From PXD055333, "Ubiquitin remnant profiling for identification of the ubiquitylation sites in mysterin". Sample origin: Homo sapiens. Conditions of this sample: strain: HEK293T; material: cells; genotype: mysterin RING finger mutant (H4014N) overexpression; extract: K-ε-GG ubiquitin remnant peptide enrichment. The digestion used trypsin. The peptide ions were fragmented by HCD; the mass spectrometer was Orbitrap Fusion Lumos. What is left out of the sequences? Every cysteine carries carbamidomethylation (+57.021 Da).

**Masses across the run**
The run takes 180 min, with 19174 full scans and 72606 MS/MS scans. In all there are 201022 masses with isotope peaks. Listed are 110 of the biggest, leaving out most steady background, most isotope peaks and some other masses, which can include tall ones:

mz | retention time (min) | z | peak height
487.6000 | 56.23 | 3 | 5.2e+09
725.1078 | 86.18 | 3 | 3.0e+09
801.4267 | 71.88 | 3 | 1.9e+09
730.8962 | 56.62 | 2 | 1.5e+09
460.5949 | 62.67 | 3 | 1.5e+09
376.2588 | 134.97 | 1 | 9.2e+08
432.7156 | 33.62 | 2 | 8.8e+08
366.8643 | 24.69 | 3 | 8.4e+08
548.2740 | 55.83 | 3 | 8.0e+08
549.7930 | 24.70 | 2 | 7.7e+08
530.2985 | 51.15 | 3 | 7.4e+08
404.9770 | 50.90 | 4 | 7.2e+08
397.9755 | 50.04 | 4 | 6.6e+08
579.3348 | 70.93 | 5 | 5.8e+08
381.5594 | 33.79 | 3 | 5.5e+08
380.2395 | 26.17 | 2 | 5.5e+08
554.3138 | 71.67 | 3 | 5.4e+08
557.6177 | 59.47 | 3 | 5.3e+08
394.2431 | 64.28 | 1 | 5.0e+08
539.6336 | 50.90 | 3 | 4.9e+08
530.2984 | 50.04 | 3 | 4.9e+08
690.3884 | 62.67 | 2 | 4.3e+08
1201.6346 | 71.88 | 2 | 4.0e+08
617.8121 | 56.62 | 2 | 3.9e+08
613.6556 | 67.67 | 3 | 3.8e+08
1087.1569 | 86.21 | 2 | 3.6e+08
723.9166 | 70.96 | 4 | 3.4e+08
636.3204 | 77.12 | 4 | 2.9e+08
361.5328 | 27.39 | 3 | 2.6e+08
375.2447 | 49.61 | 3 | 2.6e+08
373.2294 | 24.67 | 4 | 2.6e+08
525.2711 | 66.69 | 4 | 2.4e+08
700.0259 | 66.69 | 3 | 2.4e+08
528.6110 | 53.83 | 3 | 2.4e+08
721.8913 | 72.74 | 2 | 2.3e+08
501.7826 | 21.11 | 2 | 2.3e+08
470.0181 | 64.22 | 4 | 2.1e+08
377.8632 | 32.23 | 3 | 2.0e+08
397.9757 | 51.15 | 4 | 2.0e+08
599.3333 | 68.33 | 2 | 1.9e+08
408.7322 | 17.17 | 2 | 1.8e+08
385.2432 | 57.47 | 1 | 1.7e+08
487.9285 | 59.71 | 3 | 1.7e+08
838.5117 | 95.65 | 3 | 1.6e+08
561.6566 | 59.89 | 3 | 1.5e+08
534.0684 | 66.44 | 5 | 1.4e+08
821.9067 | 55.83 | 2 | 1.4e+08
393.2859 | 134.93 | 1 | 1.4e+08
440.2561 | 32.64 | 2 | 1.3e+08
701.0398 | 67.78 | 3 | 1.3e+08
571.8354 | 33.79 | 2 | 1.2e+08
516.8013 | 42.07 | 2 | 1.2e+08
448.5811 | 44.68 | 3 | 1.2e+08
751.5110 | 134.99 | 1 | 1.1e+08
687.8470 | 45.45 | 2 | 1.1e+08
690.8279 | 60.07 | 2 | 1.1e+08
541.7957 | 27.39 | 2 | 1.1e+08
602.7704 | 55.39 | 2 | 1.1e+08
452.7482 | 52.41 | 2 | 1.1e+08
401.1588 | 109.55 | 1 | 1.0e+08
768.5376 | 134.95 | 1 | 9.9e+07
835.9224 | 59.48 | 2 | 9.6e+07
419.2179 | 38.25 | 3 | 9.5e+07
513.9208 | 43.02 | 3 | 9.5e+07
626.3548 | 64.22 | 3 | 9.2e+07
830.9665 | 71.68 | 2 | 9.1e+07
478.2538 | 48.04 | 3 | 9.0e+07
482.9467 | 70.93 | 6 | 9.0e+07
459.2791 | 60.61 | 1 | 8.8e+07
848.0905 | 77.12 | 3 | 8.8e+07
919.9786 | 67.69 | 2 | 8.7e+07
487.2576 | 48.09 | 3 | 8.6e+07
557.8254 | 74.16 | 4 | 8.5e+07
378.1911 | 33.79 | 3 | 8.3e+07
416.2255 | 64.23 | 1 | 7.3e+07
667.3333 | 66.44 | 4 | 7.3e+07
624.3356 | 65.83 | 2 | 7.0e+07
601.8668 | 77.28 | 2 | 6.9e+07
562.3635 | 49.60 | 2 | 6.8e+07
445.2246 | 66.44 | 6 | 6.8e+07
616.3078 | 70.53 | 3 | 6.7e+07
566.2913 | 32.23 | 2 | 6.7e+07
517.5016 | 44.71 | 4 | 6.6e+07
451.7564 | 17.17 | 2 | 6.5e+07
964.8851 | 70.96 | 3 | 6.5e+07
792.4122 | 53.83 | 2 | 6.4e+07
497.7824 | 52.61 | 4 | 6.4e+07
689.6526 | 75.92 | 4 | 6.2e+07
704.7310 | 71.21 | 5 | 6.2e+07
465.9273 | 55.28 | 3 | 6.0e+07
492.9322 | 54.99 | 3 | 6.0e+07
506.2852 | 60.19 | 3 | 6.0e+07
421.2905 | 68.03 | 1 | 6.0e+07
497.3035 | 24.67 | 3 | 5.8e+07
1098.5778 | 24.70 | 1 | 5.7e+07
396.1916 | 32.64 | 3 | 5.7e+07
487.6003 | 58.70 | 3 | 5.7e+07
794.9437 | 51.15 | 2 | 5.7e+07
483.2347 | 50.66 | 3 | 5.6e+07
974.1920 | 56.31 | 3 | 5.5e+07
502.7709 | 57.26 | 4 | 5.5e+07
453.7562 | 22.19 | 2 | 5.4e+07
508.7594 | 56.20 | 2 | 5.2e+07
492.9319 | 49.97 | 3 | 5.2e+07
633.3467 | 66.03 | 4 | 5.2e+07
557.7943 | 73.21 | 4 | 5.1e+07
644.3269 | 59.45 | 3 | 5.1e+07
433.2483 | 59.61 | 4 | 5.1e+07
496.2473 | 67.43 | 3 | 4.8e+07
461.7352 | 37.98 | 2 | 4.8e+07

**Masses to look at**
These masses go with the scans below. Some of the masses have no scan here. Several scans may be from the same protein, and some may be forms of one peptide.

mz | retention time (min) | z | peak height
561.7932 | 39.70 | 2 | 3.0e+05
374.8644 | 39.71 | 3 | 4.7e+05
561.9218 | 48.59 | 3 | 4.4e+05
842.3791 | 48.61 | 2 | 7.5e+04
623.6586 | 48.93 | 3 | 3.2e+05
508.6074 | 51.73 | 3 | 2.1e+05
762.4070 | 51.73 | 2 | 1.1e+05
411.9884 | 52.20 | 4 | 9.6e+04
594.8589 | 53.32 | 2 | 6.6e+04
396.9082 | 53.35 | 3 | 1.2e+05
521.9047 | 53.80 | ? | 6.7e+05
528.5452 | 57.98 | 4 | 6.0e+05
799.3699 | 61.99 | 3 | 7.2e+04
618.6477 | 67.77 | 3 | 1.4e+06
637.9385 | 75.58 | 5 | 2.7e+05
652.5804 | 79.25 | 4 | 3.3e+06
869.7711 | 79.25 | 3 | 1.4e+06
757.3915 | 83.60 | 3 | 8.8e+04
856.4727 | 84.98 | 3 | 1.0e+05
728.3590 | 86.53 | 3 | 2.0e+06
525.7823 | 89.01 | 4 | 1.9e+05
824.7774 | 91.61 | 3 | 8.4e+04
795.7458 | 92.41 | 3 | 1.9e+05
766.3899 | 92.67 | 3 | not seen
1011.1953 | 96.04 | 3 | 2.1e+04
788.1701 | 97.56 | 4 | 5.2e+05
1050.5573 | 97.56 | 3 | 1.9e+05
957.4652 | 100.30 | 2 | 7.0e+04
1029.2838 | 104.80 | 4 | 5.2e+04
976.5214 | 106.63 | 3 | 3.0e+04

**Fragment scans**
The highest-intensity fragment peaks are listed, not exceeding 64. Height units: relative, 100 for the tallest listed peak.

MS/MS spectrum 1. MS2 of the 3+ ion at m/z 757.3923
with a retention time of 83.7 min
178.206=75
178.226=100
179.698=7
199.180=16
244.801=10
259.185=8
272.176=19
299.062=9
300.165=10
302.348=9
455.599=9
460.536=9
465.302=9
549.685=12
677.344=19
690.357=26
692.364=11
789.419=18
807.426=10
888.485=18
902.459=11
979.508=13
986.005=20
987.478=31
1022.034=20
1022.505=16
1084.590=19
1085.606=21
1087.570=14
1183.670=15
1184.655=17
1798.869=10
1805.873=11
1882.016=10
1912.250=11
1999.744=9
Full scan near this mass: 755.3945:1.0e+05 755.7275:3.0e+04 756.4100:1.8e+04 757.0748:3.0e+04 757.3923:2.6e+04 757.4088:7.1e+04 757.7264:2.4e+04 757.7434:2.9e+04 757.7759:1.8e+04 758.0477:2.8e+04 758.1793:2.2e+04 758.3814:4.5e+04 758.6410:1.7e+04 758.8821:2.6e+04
Hits:
1. WLPSLSPDCINVVVTGK[GG]DR	uncertain, 60%
From: SWI/SNF-related matrix-associated actin-dependent regulator of chromatin subfamily A-like protein 1 (SMARCAL1, Q9NZC9), if the peptide is right
Fragment annotation:
690.357	y5
986.005	y17²⁺
1084.590	y9-NH3
272.176	a2
789.419	y6
888.485	y7
300.165	b2

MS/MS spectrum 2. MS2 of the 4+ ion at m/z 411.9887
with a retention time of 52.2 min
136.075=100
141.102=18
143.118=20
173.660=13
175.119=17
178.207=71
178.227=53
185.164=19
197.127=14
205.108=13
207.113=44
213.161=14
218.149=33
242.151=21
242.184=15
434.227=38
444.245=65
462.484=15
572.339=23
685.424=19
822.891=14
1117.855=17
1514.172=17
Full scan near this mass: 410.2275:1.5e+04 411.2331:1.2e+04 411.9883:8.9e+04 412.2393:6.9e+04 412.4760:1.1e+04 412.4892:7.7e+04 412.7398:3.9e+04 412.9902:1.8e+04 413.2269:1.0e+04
Hits:
1. AYEK[GG]LQILKPEAK	probable, 90%
From: Dual specificity protein phosphatase 12 (DUSP12, Q9UNI6)
Fragment annotation:
136.075	immonium Y
444.245	y4
207.113	a2
218.149	y2
572.339	y5
242.151	internal LQ
685.424	y6
242.184	internal LK

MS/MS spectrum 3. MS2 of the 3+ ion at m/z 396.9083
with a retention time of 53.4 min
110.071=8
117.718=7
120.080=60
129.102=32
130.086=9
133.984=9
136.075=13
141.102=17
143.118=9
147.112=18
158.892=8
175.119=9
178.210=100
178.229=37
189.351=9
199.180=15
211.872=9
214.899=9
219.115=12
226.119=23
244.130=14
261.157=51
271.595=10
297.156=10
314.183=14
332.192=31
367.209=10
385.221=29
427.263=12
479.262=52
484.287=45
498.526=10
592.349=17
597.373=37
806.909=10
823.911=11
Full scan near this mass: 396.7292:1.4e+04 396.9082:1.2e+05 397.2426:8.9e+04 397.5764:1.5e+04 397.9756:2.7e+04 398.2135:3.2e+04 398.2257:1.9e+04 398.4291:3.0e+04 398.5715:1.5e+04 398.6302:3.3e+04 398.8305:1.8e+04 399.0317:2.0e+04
Hits:
1. K[GG]AAVLIFANK	secure, 99%
From: ADP-ribosylation factor-like protein 5B (ARL5B, Q96KC2)
Fragment annotation:
120.080	immonium F
479.262	y4
261.157	y2
484.287	b4
597.373	b5
129.102	y1-H2O
332.192	y3
385.221	b3
147.112	y1
592.349	y5
244.130	y2-NH3
314.183	b2
219.115	internal FA
367.209	b3-H2O
297.156	b2-NH3
130.086	y1-NH3

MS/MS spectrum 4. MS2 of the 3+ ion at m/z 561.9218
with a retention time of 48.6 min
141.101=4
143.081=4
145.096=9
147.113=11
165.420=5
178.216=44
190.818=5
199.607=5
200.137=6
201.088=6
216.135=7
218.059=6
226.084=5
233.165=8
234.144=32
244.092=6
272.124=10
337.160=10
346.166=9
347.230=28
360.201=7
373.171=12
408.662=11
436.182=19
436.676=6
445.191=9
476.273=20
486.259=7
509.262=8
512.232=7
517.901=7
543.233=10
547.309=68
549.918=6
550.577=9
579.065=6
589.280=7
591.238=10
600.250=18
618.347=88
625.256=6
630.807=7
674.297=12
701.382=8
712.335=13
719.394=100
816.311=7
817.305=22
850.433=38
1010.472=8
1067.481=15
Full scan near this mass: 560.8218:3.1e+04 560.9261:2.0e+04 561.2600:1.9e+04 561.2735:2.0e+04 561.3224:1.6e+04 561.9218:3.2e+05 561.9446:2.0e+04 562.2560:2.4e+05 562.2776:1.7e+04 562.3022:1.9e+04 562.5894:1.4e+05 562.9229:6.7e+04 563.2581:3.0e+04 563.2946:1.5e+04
Hits:
1. QDMK[GG]GCMTAAEISK	secure, 99%
From: ADP-ribosylation factor-like protein 5B (ARL5B, Q96KC2)
Fragment annotation:
719.394	y7
618.347	y6
547.309	y5
850.433	y8
234.144	y2
347.230	y3
817.305	b6-NH3
476.273	y4
600.250	b4-NH3
1067.481	y10
373.171	internal TAAE
674.297	b5
408.662	b6-H2O²⁺
147.113	y1
591.238	internal MK[GG]GC
272.124	internal AAE
701.382	y7-H2O
1010.472	y9
216.135	y2-H2O
816.311	b6-H2O
360.201	y7²⁺
201.088	internal AE
244.092	b2
218.059	internal GC
226.084	b2-H2O
143.081	internal AA

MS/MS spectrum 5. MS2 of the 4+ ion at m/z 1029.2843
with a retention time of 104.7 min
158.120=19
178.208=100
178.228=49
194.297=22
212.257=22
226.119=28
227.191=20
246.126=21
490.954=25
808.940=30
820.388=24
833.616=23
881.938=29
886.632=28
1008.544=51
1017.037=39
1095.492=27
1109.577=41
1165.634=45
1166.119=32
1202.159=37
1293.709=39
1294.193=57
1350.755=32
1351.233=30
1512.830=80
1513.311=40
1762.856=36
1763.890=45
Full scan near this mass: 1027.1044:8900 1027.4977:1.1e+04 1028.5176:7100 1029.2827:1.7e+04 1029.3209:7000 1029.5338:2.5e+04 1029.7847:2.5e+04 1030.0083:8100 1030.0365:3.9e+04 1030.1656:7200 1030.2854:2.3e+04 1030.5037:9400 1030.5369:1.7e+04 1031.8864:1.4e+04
Hits:
1. MSASQLEALCPQVINAALALAAKPQSKLAQENMDLFK[GG]	outside chance, 35%
2. MSASQLEALCPQVINAALALAAKPQSK[GG]LAQENMDLFK	outside chance, 25%
The site of the modification is ambiguous.
From: Catenin alpha-1 (CTNNA1, P35221), if the peptide is right
Fragment annotation, taking the likeliest candidate:
1008.544	y27³⁺
1165.634	y20²⁺
1017.037	y17²⁺
1293.709	y23²⁺
1762.856	y14
881.938	y14²⁺

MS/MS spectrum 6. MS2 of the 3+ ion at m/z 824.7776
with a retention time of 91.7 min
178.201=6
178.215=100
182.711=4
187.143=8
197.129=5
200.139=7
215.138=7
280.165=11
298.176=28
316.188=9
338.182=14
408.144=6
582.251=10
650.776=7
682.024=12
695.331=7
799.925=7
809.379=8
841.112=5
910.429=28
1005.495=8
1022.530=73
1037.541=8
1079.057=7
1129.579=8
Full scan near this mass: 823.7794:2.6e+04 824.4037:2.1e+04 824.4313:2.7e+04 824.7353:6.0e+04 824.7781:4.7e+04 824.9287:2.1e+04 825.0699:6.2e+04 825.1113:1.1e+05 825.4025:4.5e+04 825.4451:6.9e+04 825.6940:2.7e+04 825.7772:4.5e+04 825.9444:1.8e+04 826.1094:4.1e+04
Hits:
1. LTTLPSDFCGLTHLVK[GG]LDLSK	uncertain, 55%
2. LTTLPSDFCGLTHLVKLDLSK[GG]	outside chance, 5%
The site of the modification is ambiguous.
From: Leucine-rich repeat-containing protein 59 (LRRC59, Q96AG4), if the peptide is right
Fragment annotation, taking the likeliest candidate:
1022.530	y17²⁺
298.176	b3-H2O
316.188	b3
1129.579	y19²⁺
187.143	a2
215.138	b2
1079.057	y18²⁺
197.129	b2-H2O

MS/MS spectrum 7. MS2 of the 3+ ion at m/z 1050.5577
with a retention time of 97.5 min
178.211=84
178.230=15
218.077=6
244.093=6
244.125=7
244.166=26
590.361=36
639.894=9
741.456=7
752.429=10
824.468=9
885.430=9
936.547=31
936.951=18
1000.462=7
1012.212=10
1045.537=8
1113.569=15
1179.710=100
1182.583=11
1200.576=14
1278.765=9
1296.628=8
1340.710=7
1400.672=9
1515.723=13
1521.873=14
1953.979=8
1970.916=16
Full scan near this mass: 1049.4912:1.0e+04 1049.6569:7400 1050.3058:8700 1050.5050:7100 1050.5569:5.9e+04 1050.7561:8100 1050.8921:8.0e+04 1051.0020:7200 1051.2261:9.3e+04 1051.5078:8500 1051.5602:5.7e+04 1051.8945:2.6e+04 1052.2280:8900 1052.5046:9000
Hits:
1. DKLDGNELDLSLSDLNEVPVK[GG]ELAALPK	probable, 90%
From: Leucine-rich repeat-containing protein 59 (LRRC59, Q96AG4)
Fragment annotation:
1179.710	y10
590.361	y10²⁺
244.166	y2
1521.873	y13
1200.576	b11
1515.723	b14
1182.583	b11-H2O
752.429	y13-H2O²⁺
1012.212	y27³⁺
885.430	b8
639.894	y11²⁺
1278.765	y11
1400.672	b13
1296.628	b12-NH3
1000.462	b9
244.125	b2
741.456	y7
244.093	internal NE

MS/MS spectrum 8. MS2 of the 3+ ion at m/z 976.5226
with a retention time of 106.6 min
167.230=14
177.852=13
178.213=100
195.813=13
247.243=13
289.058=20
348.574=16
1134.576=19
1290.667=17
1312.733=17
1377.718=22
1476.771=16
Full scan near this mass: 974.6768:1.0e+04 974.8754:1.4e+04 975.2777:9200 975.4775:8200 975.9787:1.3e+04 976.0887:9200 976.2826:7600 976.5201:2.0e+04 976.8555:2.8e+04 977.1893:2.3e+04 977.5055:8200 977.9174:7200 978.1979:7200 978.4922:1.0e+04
Hits:
1. VK[GG]AEVQNLGGELVVSGVDSAMSLIQAAK	uncertain, 60%
From: Catenin alpha-1 (CTNNA1, P35221), if the peptide is right
Fragment annotation:
1377.718	y14
1134.576	y11
1290.667	y13
1476.771	y15

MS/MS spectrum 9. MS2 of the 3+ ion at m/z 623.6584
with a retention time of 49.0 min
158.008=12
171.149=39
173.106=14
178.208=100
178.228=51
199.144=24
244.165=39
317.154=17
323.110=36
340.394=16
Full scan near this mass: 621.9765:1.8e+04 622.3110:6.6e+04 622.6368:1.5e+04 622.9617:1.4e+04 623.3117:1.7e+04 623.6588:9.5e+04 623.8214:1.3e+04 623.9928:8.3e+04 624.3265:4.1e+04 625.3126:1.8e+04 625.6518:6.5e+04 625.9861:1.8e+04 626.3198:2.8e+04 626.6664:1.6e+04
Hits:
1. VVVTEK[GG]AAATAEEPDPK	uncertain, 60%
From: Nucleosome assembly protein 1-like 4 (NAP1L4, Q99733), if the peptide is right
Fragment annotation:
171.149	a2
244.165	y2
199.144	b2

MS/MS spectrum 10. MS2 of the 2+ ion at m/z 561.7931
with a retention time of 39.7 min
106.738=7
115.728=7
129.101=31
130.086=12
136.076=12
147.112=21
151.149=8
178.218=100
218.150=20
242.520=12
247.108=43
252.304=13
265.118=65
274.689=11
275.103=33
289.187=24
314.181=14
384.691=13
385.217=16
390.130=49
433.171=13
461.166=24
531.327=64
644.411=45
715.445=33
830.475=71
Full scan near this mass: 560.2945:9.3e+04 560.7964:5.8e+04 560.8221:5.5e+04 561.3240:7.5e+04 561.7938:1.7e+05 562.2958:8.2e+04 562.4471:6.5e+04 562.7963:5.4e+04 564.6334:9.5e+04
Hits:
1. EYDALK[GG]AAK	secure, 99%
From: Leucine-rich repeat-containing protein 59 (LRRC59, Q96AG4)
Fragment annotation:
830.475	y7
265.118	a2
531.327	y4
390.130	b3-H2O
644.411	y5
715.445	y6
275.103	b2-H2O
129.101	y1-H2O
289.187	y3
461.166	b4-H2O
147.112	y1
218.150	y2
385.217	internal K[GG]AA
314.181	internal K[GG]A
130.086	y1-NH3
136.076	immonium Y

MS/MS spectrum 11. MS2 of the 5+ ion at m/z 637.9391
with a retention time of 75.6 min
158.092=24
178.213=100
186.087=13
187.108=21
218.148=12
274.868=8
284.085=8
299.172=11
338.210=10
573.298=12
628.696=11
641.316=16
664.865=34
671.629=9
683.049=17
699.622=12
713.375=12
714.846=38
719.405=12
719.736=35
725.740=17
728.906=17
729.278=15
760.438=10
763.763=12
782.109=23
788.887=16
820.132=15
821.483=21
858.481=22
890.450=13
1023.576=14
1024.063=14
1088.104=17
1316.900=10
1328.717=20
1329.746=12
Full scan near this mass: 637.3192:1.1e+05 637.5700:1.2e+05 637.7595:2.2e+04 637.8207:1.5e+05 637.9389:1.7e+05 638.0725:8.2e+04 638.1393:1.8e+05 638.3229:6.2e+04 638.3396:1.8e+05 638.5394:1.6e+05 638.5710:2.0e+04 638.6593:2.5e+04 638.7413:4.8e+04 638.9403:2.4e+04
Hits:
1. NAGNEQDLGIQYK[GG]ALKPEVDKLNIMAAK	favoured, 80%
2. NAGNEQDLGIQYKALK[GG]PEVDKLNIMAAK	outside chance, 10%
The site of the modification is ambiguous.
From: Catenin alpha-1 (CTNNA1, P35221)
Fragment annotation, taking the likeliest candidate:
664.865	y12²⁺
158.092	a2
782.109	y20³⁺
1328.717	y12
728.906	y13²⁺
729.278	b7
1023.576	y17²⁺
186.087	b2
218.148	y2
299.172	internal GIQ
760.438	y7

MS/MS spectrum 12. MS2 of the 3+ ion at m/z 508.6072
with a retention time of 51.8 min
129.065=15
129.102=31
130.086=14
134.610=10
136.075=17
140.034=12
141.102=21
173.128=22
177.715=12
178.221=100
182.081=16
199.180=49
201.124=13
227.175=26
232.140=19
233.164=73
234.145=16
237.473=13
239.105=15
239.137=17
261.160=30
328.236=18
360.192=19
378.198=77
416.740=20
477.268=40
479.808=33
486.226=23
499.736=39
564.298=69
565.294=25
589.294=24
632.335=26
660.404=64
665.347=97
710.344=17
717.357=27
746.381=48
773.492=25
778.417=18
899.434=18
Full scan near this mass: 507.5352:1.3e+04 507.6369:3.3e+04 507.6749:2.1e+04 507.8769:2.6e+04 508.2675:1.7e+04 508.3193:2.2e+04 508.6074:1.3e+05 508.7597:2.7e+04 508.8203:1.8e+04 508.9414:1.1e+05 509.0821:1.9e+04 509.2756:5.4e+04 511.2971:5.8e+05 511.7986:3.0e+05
Hits:
1. FLNK[GG]EITSVGSSK	secure, 99%
From: Translation initiation factor eIF2B subunit delta (EIF2B4, Q9UI10)
Fragment annotation:
665.347	y7
378.198	y4
233.164	a2
564.298	y6
746.381	b5
477.268	y5
129.102	y1-H2O
261.160	b2
632.335	y11²⁺
565.294	b9-NH3²⁺
360.192	y4-H2O
239.137	y5²⁺
234.145	y2
130.086	y1-NH3

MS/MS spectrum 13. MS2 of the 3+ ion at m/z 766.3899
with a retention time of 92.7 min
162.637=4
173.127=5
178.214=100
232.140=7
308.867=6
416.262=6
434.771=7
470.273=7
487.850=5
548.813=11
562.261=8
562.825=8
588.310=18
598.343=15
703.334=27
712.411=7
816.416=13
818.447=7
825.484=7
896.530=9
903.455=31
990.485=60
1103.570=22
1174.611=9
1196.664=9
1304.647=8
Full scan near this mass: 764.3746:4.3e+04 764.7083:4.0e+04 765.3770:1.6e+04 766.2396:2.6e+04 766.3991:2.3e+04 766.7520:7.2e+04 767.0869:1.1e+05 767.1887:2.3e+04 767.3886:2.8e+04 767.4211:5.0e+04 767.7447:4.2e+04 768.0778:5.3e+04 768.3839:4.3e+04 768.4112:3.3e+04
Hits: unknown

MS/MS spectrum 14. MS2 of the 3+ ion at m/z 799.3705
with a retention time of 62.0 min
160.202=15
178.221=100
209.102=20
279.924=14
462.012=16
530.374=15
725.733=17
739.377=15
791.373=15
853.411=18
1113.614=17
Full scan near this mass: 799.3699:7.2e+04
Hits:
1. AHNVPVLVCCETYK[GG]FCER	uncertain, 55%
From: Translation initiation factor eIF2B subunit delta (EIF2B4, Q9UI10), if the peptide is right
Fragment annotation:
209.102	b2
853.411	y5

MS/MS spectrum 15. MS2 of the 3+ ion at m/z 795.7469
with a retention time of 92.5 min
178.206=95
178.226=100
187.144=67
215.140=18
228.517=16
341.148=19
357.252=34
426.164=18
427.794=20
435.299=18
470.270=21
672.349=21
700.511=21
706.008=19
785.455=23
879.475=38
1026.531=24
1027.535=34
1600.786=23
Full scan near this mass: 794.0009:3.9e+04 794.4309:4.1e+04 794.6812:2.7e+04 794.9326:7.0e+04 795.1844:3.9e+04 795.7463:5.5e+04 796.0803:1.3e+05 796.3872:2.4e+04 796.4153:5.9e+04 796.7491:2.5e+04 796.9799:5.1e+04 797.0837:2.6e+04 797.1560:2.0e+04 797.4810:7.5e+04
Hits:
1. TITK[GG]QVPNESFFNFFNPLK	probable, 90%
From: Nucleosome assembly protein 1-like 4 (NAP1L4, Q99733)
Fragment annotation:
187.144	a2
879.475	y7
357.252	y3
785.455	b6
1600.786	y13
470.270	internal K[GG]QV
341.148	internal PNE
215.140	b2

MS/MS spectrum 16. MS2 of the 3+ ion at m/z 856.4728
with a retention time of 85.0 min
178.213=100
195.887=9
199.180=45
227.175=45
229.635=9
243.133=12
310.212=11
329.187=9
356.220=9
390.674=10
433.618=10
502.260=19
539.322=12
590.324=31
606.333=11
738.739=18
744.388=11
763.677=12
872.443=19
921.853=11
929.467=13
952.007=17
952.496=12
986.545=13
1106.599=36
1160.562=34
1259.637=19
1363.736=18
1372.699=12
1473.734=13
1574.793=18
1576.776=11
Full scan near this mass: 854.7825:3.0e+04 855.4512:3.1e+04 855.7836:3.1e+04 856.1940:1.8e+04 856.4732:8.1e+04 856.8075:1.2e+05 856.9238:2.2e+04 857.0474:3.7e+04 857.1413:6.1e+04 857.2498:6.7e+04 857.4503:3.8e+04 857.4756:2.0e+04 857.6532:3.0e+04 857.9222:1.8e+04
Hits:
1. LLEPLVTQVTTLVNTNSK[GG]GPSNK	probable, 90%
From: Catenin alpha-1 (CTNNA1, P35221)
Fragment annotation:
199.180	a2
227.175	b2
1106.599	y20²⁺
1160.562	y10
502.260	y5
1259.637	y11
1574.793	y14
952.007	y17²⁺
1372.699	y12
243.133	internal LE
744.388	y6
310.212	internal PLV
356.220	b3

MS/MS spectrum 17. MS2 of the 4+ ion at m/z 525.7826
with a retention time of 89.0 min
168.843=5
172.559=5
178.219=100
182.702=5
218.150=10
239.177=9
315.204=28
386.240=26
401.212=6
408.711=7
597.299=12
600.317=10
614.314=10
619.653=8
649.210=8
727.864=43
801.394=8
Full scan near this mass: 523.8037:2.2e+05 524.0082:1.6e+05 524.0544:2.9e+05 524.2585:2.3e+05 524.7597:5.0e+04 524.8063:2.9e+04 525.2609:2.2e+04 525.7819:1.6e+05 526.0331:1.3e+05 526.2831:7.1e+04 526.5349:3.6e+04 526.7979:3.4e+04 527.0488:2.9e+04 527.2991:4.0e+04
Hits:
1. YVHGIAVHWYLDFLAPAK	probable, 90%
From: Lysosomal acid glucosylceramidase (GBA1, P04062)
Fragment annotation:
727.864	b12²⁺
315.204	y3
386.240	y4
218.150	y2
801.394	b13²⁺

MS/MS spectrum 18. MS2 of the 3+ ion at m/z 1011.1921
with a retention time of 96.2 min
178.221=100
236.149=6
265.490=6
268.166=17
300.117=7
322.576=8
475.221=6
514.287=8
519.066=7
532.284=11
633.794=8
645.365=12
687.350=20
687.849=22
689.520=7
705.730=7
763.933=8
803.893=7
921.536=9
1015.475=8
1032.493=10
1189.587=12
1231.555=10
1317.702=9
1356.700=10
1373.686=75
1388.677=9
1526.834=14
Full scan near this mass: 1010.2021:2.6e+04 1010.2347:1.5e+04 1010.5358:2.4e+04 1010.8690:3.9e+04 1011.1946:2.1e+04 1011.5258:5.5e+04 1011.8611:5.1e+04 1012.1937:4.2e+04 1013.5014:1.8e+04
Hits:
1. ATILDLSCNK[GG]LTTLPSDFCGLTHLVK	uncertain, 60%
From: Leucine-rich repeat-containing protein 59 (LRRC59, Q96AG4), if the peptide is right
Fragment annotation:
1373.686	y12
687.849	y12²⁺ 13C
687.350	y12²⁺
268.166	b3-H2O
1189.587	y10
514.287	b5
300.117	internal PSD

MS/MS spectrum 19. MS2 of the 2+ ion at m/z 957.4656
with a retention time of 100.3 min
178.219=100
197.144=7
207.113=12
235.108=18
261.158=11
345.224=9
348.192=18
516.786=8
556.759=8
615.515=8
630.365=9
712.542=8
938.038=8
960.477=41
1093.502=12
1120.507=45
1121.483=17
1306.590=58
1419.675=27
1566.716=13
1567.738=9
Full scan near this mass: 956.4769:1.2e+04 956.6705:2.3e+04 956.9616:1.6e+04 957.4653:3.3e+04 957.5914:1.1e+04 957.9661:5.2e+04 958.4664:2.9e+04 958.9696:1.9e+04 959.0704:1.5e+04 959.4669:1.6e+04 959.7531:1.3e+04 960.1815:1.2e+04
Hits:
1. SFIFLWCGSGEGLDLGR	secure, 99%
From: N(6)-adenosine-methyltransferase non-catalytic subunit METTL14 (METTL14, Q9HCE5)
Fragment annotation:
1306.590	y12
1120.507	y11
960.477	y10
1419.675	y13
348.192	b3
235.108	b2
207.113	a2
261.158	internal FI
630.365	y6
345.224	y3

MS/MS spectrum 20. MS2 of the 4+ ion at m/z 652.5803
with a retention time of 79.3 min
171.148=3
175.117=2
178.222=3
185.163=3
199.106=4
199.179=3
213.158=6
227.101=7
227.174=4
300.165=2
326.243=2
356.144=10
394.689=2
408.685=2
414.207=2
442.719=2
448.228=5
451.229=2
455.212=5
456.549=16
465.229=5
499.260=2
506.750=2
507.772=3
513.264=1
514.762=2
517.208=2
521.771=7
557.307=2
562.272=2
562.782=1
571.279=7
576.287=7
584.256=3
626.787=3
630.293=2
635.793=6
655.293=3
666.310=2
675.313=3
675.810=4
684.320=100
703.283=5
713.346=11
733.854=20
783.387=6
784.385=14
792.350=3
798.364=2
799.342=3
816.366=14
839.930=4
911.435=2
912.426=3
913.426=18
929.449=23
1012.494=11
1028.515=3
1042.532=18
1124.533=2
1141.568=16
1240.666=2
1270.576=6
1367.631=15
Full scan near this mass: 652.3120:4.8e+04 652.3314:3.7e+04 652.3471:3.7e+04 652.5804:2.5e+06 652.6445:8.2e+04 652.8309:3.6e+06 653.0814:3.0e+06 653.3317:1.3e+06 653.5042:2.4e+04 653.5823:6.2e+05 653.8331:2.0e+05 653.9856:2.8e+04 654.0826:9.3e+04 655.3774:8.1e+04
Hits:
1. GK[GG]NCELLLVVPEEVEAHQSWR	secure, 99%
From: Josephin-1 (JOSD1, Q15040)
Fragment annotation:
684.320	y11²⁺
929.449	b7
733.854	y12²⁺
1042.532	b8
913.426	y7
456.549	y11³⁺
1367.631	y11
784.385	y6
816.366	b6
713.346	y5
1012.494	y8
356.144	internal PEE
521.771	b8²⁺
227.101	internal PE
576.287	y4
213.158	internal LV
1270.576	y10
783.387	y13²⁺
635.793	y10²⁺
455.212	internal VPEE
703.283	b5
448.228	y3
465.229	b7²⁺
199.106	internal PE-CO
227.174	internal LL
839.930	y14²⁺
675.810	y11-NH3²⁺
185.163	internal LV-CO
912.426	b7-NH3
799.342	b6-NH3
199.179	internal LL-CO
675.313	y11-H2O²⁺
626.787	y10-H2O²⁺
584.256	internal PEEVE
655.293	internal PEEVEA
562.272	y9-H2O²⁺
517.208	internal NCEL
408.685	b6²⁺
175.117	y1
506.750	y8²⁺
300.165	b2
326.243	internal LLV
911.435	b7-H2O
1240.666	b10
414.207	b3

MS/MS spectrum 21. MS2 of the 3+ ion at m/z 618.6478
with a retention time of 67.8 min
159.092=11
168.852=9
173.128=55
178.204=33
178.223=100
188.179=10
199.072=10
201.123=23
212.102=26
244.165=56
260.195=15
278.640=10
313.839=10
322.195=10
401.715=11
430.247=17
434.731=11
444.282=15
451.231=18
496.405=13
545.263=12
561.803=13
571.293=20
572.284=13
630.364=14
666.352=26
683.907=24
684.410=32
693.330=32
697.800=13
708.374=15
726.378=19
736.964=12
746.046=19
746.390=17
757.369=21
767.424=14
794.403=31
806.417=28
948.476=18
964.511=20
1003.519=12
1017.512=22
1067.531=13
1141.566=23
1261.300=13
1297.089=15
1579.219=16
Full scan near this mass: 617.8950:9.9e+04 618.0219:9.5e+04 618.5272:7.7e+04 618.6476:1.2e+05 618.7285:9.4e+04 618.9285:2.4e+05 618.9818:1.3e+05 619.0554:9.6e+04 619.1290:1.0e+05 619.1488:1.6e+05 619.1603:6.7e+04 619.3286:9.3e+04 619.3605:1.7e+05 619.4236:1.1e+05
Hits:
1. [Acetyl]-TAVHAGNINFK[GG]WDPK	probable, 90%
From: Catenin alpha-1 (CTNNA1, P35221)
Fragment annotation:
244.165	y2
693.330	b7
806.417	b8
451.231	b4
1067.531	b10
545.263	y4
159.092	immonium W

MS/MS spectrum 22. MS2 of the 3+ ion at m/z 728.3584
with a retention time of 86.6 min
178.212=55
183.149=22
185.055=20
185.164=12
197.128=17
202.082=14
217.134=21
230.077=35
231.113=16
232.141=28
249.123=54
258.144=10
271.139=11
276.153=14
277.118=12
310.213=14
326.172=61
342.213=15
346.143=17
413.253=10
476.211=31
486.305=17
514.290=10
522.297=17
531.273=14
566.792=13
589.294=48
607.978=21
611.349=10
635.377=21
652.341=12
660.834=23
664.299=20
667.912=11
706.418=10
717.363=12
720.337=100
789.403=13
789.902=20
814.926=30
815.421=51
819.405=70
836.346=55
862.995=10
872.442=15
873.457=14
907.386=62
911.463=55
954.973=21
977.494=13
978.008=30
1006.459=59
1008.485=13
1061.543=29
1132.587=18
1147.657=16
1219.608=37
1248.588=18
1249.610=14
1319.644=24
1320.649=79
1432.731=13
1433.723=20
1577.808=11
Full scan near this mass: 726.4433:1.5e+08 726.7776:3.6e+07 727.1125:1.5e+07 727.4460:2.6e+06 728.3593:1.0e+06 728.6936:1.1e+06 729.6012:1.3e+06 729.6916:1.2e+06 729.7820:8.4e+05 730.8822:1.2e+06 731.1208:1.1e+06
Hits:
1. DNPLDPVLAK[GG]VAGDCLDEK	secure, 99%
From: Leucine-rich repeat-containing protein 59 (LRRC59, Q96AG4)
Fragment annotation:
907.386	y8
326.172	internal PLD
1006.459	y9
836.346	y7
815.421	y14²⁺ 13C
230.077	b2
814.926	y14²⁺
1319.644	y11
635.377	internal PLDPVL
664.299	y5
1433.723	y12 13C
1248.588	y10
522.297	internal PLDPV
872.442	y15²⁺
276.153	y2
202.082	a2
310.213	internal PVL
1432.731	y12
977.494	y17²⁺
413.253	internal AK[GG]V
258.144	y2-H2O

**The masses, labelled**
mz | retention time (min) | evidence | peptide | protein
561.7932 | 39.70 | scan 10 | EYDALK[GG]AAK | LRRC59
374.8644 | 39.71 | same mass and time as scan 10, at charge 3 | EYDALK[GG]AAK | LRRC59
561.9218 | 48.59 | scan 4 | QDMK[GG]GCMTAAEISK | ARL5B
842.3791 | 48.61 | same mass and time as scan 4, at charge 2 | QDMK[GG]GCMTAAEISK | ARL5B
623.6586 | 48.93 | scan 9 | VVVTEK[GG]AAATAEEPDPK (uncertain) | NAP1L4, if the peptide is right
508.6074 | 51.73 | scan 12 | FLNK[GG]EITSVGSSK | EIF2B4
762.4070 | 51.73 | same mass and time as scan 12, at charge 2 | FLNK[GG]EITSVGSSK | EIF2B4
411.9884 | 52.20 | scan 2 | AYEK[GG]LQILKPEAK | DUSP12
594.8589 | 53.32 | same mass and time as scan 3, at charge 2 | K[GG]AAVLIFANK | ARL5B
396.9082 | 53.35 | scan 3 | K[GG]AAVLIFANK | ARL5B
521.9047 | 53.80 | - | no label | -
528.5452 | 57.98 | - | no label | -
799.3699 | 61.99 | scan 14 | AHNVPVLVCCETYK[GG]FCER (uncertain) | EIF2B4, if the peptide is right
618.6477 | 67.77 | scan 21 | [Acetyl]-TAVHAGNINFK[GG]WDPK | CTNNA1
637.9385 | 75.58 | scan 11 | NAGNEQDLGIQYK[GG]ALKPEVDKLNIMAAK (site uncertain) | CTNNA1
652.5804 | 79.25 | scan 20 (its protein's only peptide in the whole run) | GK[GG]NCELLLVVPEEVEAHQSWR | JOSD1 (rests on one peptide)
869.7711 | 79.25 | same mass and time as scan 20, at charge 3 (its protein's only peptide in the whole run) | GK[GG]NCELLLVVPEEVEAHQSWR | JOSD1 (rests on one peptide)
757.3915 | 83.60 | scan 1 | WLPSLSPDCINVVVTGK[GG]DR (uncertain) | SMARCAL1, if the peptide is right
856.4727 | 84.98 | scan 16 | LLEPLVTQVTTLVNTNSK[GG]GPSNK | CTNNA1
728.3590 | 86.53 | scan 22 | DNPLDPVLAK[GG]VAGDCLDEK | LRRC59
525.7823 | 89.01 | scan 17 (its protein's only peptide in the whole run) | YVHGIAVHWYLDFLAPAK | GBA1 (rests on one peptide)
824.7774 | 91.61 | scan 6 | LTTLPSDFCGLTHLVK[GG]LDLSK (uncertain) | LRRC59, if the peptide is right
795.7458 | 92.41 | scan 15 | TITK[GG]QVPNESFFNFFNPLK | NAP1L4
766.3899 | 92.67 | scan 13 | no label | -
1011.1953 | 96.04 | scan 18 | ATILDLSCNK[GG]LTTLPSDFCGLTHLVK (uncertain) | LRRC59, if the peptide is right
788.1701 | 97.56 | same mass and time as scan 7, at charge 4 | DKLDGNELDLSLSDLNEVPVK[GG]ELAALPK | LRRC59
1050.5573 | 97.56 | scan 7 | DKLDGNELDLSLSDLNEVPVK[GG]ELAALPK | LRRC59
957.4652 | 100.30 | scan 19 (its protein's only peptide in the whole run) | SFIFLWCGSGEGLDLGR | METTL14 (rests on one peptide)
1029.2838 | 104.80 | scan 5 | MSASQLEALCPQVINAALALAAKPQSKLAQENMDLFK[GG] (only a guess) | CTNNA1, if the peptide is right
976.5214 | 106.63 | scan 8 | VK[GG]AEVQNLGGELVVSGVDSAMSLIQAAK (uncertain) | CTNNA1, if the peptide is right

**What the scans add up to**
- Scans 3 and 4: 2 peptides of ADP-ribosylation factor-like protein 5B (ARL5B, Q96KC2). These scans cover residues 117-140 of its 179 residues.
- Scans 7, 10 and 22: 3 peptides of Leucine-rich repeat-containing protein 59 (LRRC59, Q96AG4). These scans cover residues 13-40, 117-135 and 202-210 of its 307 residues. Scans 6 and 18 may belong here too.
- Scans 11, 16 and 21: 3 peptides of Catenin alpha-1 (CTNNA1, P35221). These scans cover residues 2-16, 28-50 and 166-193 of its 906 residues. Scans 5 and 8 may belong here too.